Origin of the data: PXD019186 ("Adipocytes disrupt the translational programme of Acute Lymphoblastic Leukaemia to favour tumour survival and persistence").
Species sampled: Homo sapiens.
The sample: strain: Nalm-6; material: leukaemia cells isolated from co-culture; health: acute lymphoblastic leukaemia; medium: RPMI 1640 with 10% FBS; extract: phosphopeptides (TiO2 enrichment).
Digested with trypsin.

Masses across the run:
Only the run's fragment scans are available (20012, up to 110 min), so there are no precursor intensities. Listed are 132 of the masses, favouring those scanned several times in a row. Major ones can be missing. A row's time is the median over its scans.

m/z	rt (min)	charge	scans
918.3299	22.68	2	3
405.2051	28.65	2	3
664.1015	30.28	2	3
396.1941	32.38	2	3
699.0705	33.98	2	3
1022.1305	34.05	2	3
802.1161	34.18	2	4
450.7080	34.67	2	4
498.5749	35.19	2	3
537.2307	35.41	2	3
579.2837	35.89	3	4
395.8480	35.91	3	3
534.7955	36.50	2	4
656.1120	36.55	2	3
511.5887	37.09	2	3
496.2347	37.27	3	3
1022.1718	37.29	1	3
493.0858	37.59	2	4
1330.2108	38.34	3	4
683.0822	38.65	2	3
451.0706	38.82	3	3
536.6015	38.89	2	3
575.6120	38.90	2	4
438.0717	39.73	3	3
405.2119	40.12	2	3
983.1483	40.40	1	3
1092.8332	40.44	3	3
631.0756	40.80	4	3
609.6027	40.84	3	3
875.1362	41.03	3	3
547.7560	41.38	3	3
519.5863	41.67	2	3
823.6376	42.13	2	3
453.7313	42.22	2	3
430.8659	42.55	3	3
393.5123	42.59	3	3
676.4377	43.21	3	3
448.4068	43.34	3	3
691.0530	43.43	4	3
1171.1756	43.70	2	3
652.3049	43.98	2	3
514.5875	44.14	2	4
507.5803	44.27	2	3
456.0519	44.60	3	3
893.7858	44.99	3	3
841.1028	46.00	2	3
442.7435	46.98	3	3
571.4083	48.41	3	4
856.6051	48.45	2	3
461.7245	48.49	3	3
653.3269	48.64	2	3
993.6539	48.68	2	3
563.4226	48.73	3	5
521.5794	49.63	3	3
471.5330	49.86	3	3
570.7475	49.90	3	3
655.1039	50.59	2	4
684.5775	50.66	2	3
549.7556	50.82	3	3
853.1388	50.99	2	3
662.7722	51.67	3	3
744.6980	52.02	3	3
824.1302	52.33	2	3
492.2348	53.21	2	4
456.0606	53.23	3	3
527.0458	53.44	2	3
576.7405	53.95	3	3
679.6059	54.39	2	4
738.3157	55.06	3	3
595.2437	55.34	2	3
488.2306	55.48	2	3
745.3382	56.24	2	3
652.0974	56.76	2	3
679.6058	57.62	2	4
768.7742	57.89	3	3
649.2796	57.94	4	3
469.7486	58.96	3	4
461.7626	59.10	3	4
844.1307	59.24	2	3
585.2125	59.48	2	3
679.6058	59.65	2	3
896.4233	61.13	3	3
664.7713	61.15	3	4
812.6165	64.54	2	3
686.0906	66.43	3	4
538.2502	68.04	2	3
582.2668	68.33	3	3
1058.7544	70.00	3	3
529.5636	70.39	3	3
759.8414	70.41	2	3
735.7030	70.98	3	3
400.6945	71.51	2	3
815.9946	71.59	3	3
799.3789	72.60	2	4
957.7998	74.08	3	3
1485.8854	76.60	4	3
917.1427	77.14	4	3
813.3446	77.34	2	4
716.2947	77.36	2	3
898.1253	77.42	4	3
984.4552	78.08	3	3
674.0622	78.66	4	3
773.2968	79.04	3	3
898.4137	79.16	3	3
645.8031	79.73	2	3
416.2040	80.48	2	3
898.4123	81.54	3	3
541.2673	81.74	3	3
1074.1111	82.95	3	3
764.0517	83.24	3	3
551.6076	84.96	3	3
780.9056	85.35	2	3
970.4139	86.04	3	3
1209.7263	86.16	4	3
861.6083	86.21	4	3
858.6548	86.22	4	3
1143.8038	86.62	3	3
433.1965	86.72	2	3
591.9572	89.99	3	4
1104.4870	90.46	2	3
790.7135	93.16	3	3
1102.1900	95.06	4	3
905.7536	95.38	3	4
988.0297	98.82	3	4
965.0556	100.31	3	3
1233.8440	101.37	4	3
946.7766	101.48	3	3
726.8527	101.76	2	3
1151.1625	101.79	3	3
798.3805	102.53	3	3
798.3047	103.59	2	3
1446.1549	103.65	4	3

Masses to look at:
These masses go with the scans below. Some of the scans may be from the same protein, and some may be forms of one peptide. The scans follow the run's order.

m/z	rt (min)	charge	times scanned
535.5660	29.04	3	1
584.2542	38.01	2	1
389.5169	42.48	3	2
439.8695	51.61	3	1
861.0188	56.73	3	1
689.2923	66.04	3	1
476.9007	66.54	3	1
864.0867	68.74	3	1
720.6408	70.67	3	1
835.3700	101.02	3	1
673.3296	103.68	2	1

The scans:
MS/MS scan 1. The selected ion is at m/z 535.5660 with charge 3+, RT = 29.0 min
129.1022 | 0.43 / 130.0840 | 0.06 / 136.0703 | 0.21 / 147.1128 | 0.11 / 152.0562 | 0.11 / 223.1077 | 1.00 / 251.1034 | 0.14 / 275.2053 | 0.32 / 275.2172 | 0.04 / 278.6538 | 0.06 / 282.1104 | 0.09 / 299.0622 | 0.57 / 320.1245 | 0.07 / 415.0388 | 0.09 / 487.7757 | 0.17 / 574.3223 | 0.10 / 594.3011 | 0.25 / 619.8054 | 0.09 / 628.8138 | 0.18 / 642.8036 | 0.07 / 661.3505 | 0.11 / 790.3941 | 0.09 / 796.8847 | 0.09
First choice: SYS[Phospho]PDGKESPSDKK
Posterior probability: 99%
Protein: Matrin-3 (MATR3, P43243)
Matched peaks: 129.1022: y1-H2O | 130.0840: y1-NH3 | 147.1128: y1 | 223.1077: a2 | 251.1034: b2 | 275.2053: y2 | 278.6538: y5-H2O(2+) | 320.1245: b3-H3PO4 | 574.3223: y5 | 594.3011: y11(2+) | 628.8138: y12-H3PO4(2+) | 661.3505: y6 | 790.3941: y7

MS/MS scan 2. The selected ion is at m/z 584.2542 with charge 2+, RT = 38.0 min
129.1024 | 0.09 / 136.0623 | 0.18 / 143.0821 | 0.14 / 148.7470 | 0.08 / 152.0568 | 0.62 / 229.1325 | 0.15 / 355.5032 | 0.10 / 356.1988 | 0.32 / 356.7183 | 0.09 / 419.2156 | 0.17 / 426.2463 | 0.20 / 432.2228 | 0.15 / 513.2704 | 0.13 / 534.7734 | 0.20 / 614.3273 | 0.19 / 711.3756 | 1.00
First choice: STST[Phospho]PTSPGPR
Posterior probability: 30%
Close rivals: ST[Phospho]STPTSPGPR (20%); STS[Phospho]TPTSPGPR (20%); S[Phospho]TSTPTSPGPR (20%)
The peaks do not settle the modification site.
Protein: Ataxin-2-like protein (ATXN2L, Q8WWM7)
Matched peaks under the best match: 356.1988: y7(2+) | 426.2463: y4 | 513.2704: y5 | 614.3273: y6 | 711.3756: y7

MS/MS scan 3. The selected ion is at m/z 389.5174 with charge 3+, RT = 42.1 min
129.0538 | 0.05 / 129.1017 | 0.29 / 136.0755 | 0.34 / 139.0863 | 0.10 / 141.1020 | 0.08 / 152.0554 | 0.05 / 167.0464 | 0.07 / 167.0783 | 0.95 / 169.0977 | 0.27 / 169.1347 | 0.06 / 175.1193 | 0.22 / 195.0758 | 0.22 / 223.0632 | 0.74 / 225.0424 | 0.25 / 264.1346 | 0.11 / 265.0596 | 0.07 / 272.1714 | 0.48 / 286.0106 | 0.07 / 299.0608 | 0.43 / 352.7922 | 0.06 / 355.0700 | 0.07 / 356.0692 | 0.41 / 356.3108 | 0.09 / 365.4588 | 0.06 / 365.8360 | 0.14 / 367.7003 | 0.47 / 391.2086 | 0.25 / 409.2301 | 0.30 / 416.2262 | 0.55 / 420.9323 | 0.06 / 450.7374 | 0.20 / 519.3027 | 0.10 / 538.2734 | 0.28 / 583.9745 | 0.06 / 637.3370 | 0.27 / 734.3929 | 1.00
First choice: APS[Phospho]PPVEHPR
Posterior probability: 99%
Protein: Proline and serine-rich protein 2 (PROSER2, Q86WR7)
Matched peaks: 141.1020: a2 | 169.0977: b2 | 175.1193: y1 | 265.0596: PS[Phospho] internal | 272.1714: y2 | 365.8360: y9(3+) | 367.7003: y6(2+) | 409.2301: y3 | 416.2262: y7(2+) | 450.7374: y8-H3PO4(2+) | 538.2734: y4 | 637.3370: y5 | 734.3929: y6

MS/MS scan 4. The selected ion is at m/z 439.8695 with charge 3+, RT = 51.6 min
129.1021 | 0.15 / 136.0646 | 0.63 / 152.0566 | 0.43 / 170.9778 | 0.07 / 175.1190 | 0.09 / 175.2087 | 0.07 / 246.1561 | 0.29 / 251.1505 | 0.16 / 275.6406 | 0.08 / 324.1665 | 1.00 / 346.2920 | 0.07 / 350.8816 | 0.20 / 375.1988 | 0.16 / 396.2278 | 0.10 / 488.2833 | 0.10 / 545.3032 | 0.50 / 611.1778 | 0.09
First choice: HNGSLS[Phospho]PGLEAR
Posterior probability: 75%
Close rivals: HNGS[Phospho]LSPGLEAR (15%)
The peaks do not settle the modification site.
Protein: 182 kDa tankyrase-1-binding protein (TNKS1BP1, Q9C0C2)
Matched peaks under the best match: 175.1190: y1 | 246.1561: y2 | 375.1988: y3 | 488.2833: y4 | 545.3032: y5

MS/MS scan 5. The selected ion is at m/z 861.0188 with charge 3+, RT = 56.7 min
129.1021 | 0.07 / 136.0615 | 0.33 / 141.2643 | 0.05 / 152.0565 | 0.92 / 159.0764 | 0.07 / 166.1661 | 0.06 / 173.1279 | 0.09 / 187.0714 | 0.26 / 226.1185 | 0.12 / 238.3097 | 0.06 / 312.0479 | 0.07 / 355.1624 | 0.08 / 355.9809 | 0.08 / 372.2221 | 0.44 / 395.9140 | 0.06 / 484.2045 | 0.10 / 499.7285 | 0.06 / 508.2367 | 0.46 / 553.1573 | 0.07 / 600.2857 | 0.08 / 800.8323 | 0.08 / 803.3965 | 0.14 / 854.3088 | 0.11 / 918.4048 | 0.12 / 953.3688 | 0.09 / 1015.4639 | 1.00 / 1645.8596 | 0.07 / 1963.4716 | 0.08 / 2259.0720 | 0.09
First choice: VT[Phospho]PQEEADSDVGEEPDSENTPQK
Posterior probability: 40%
Close rivals: VTPQEEADS[Phospho]DVGEEPDSENTPQK (15%)
The peaks do not settle the modification site.
Protein: FYVE, RhoGEF and PH domain-containing protein 3 (FGD3, Q5JSP0), if the peptide is right
Matched peaks under the best match: 129.1021: y1-H2O | 159.0764: AD-CO internal | 187.0714: AD internal | 226.1185: PQ internal | 355.1624: PQE internal | 372.2221: y3 | 484.2045: PQEE internal | 499.7285: y9-NH3(2+) | 508.2367: y9(2+) | 803.3965: y7 | 918.4048: y8 | 1015.4639: y9

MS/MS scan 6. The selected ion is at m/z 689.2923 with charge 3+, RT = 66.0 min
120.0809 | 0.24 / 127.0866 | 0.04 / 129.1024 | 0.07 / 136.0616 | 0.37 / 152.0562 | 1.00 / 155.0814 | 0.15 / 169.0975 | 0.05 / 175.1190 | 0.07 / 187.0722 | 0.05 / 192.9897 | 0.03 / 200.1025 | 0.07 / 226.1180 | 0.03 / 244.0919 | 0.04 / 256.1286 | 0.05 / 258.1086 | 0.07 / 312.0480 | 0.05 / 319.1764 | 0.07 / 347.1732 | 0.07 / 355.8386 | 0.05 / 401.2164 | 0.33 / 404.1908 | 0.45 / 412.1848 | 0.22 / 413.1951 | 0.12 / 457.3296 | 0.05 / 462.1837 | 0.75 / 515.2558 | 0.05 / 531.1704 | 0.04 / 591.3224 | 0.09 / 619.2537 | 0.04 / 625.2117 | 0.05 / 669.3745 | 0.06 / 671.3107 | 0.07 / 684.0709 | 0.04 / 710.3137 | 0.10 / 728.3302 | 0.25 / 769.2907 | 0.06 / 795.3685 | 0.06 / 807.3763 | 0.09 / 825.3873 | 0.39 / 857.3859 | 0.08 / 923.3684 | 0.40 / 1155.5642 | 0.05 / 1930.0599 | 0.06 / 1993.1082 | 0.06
First choice: AGAFPAAGDAGEGAPGGGSS[Phospho]PER
Posterior probability: 70%
Close rivals: AGAFPAAGDAGEGAPGGGS[Phospho]SPER (20%)
The peaks do not settle the modification site.
Protein: Proline and serine-rich protein 2 (PROSER2, Q86WR7)
Matched peaks under the best match: 120.0809: F immonium | 127.0866: PG-CO internal | 155.0814: PG internal | 169.0975: PA internal | 175.1190: y1 | 187.0722: DA internal | 200.1025: b3 | 226.1180: GAP internal | 244.0919: AGD internal | 258.1086: AGE internal | 319.1764: a4 | 347.1732: b4 | 401.2164: y3 | 412.1848: PAAGD internal | 413.1951: y9-H3PO4(2+) | 462.1837: y9(2+) | 515.2558: b6 | 619.2537: y13(2+) | 671.3107: y7-H3PO4 | 728.3302: y8-H3PO4 | 769.2907: y7 | 825.3873: y9-H3PO4 | 923.3684: y9

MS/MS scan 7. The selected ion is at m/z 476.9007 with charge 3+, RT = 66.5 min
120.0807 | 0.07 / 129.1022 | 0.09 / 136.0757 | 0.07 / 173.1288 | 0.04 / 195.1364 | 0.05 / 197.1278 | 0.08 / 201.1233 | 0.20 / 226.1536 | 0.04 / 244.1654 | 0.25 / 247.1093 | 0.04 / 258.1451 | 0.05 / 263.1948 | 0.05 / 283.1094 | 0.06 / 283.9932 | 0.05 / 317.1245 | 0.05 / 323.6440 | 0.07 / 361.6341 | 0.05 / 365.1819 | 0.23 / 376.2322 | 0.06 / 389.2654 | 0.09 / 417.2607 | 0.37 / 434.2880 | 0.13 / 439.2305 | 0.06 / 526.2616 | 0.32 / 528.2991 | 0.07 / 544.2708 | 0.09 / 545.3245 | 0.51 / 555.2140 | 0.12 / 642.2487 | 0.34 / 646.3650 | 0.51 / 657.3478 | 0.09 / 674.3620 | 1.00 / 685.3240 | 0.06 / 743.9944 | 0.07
First choice: RFIQELSGSS[Phospho]PK
Posterior probability: 85%
Close rivals: RFIQELSGS[Phospho]SPK (10%)
The peaks do not settle the modification site.
Protein: Transcription factor AP-4 (TFAP4, Q01664)
Matched peaks under the best match: 120.0807: F immonium | 129.1022: y1-H2O | 173.1288: LS-CO internal | 201.1233: LS internal | 226.1536: y2-H2O | 244.1654: y2 | 258.1451: LSG internal | 389.2654: a3 | 417.2607: b3 | 544.2708: y6-H3PO4 | 545.3245: b4 | 555.2140: y5 | 642.2487: y6 | 646.3650: a5 | 674.3620: b5

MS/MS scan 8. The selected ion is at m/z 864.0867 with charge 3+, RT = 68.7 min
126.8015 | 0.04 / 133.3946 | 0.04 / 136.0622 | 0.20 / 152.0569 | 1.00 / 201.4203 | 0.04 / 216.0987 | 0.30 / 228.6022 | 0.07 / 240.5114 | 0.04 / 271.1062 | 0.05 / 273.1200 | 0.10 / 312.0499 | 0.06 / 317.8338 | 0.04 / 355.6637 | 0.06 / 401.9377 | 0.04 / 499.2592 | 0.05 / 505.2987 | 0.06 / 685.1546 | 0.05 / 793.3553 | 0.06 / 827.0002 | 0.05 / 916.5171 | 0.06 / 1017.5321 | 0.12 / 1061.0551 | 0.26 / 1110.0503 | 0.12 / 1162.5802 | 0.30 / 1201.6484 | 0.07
First choice: NTGVSPASRPS[Phospho]PGTPTSPSNLTSGLK
Posterior probability: 45%
Close rivals: NTGVSPASRPSPGT[Phospho]PTSPSNLTSGLK (25%); NTGVSPAS[Phospho]RPSPGTPTSPSNLTSGLK (10%); NTGVS[Phospho]PASRPSPGTPTSPSNLTSGLK (5%)
The peaks do not settle the modification site.
Protein: Regulation of nuclear pre-mRNA domain-containing protein 2 (RPRD2, Q5VT52)
Matched peaks under the best match: 216.0987: b2 | 273.1200: b3 | 505.2987: y5 | 916.5171: y9 | 1017.5321: y21-H3PO4(2+) | 1061.0551: y22-H3PO4(2+) | 1110.0503: y22(2+) | 1201.6484: y12

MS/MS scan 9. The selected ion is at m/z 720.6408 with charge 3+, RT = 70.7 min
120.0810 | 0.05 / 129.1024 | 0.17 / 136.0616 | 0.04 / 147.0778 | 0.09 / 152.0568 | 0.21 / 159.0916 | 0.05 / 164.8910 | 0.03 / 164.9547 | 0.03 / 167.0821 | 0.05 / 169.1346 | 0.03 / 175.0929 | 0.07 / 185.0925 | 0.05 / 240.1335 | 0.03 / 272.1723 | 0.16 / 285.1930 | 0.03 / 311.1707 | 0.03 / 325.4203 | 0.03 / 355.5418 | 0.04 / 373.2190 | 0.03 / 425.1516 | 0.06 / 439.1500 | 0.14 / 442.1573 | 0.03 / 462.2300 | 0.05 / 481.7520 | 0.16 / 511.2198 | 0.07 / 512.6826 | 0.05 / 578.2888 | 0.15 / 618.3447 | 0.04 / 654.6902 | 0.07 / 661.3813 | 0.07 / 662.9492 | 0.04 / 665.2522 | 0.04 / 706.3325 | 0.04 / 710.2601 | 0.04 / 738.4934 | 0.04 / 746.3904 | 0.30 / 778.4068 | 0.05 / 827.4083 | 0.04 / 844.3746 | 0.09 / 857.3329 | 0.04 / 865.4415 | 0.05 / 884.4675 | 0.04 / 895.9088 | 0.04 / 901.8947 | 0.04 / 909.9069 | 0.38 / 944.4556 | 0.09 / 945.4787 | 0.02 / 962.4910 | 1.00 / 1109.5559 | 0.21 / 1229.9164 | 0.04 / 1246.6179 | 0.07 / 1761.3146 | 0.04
First choice: SSPS[Phospho]TENMHFPSSISSQTR
Posterior probability: 45%
Close rivals: SSPST[Phospho]ENMHFPSSISSQTR (20%); SS[Phospho]PSTENMHFPSSISSQTR (15%); S[Phospho]SPSTENMHFPSSISSQTR (5%)
The peaks do not settle the modification site.
Protein: C-myc promoter-binding protein (DENND4A, Q7Z401)
Matched peaks under the best match: 120.0810: F immonium | 147.0778: a2 | 481.7520: y9(2+) | 578.2888: y5 | 778.4068: y7 | 865.4415: y8 | 895.9088: y16-H3PO4(2+) | 962.4910: y9 | 1109.5559: y10 | 1246.6179: y11

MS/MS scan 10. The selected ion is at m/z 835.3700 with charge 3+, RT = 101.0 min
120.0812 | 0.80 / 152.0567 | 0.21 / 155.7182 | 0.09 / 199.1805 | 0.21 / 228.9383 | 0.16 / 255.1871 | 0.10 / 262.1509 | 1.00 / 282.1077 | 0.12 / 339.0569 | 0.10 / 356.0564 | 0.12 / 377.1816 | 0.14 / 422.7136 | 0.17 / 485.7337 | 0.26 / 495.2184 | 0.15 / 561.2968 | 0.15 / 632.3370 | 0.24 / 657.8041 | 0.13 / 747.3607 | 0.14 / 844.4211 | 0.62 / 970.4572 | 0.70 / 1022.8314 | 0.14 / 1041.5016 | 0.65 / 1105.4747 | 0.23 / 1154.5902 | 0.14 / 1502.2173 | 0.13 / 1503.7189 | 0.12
First choice: ILEYNNENDFLAGS[Phospho]PDAAIDSR
Posterior probability: 90%
Protein: RNA-binding protein MEX3A (MEX3A, A1L020)
Matched peaks: 120.0812: F immonium | 199.1805: a2 | 262.1509: y2 | 377.1816: y3 | 422.7136: y8(2+) | 485.7337: y10-H3PO4(2+) | 561.2968: y5 | 632.3370: y6 | 747.3607: b6 | 844.4211: y8 | 970.4572: y10-H3PO4 | 1041.5016: y11-H3PO4 | 1105.4747: b9 | 1154.5902: y12-H3PO4

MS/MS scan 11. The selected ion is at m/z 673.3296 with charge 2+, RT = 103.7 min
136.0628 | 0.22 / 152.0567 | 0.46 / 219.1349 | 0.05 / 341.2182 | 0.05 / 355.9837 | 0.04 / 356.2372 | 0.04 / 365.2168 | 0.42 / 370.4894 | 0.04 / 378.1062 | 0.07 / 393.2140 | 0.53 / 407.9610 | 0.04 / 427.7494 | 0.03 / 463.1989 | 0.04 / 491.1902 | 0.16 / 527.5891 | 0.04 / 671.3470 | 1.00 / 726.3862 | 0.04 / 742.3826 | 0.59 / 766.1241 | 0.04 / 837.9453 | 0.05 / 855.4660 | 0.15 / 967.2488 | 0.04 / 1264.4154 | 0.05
First choice: [Gln->pyro-Glu]-QVS[Phospho]LIAPPQSSR
Posterior probability: 90%
Protein: Isoform 6 of Zinc finger protein 64 (ZFP64, Q9NTW7-4) (or a close relative)
Matched peaks: 378.1062: b3 | 393.2140: b4-H3PO4 | 463.1989: a4 | 491.1902: b4 | 671.3470: y6 | 742.3826: y7 | 855.4660: y8

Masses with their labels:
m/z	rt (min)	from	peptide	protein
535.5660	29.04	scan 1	SYS[Phospho]PDGKESPSDKK	MATR3
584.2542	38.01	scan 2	STST[Phospho]PTSPGPR (site uncertain)	ATXN2L
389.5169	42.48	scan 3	APS[Phospho]PPVEHPR	PROSER2
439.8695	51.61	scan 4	HNGSLS[Phospho]PGLEAR (site uncertain)	TNKS1BP1
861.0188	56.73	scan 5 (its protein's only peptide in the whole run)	VT[Phospho]PQEEADSDVGEEPDSENTPQK (only a guess)	FGD3, if the peptide is right (rests on one peptide)
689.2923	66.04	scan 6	AGAFPAAGDAGEGAPGGGSS[Phospho]PER (site uncertain)	PROSER2
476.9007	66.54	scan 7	RFIQELSGSS[Phospho]PK (site uncertain)	TFAP4
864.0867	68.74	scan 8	NTGVSPASRPS[Phospho]PGTPTSPSNLTSGLK (site uncertain)	RPRD2
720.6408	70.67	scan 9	SSPS[Phospho]TENMHFPSSISSQTR (site uncertain)	DENND4A
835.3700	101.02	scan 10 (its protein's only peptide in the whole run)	ILEYNNENDFLAGS[Phospho]PDAAIDSR	MEX3A (rests on one peptide)
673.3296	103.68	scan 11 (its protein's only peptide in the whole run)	[Gln->pyro-Glu]-QVS[Phospho]LIAPPQSSR	ZFP64 (or a close relative) (rests on one peptide)

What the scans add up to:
- Scans 3 and 6: 2 peptides of Proline and serine-rich protein 2 (PROSER2, Q86WR7). These scans cover residues 177-186 and 293-315 of its 435 residues.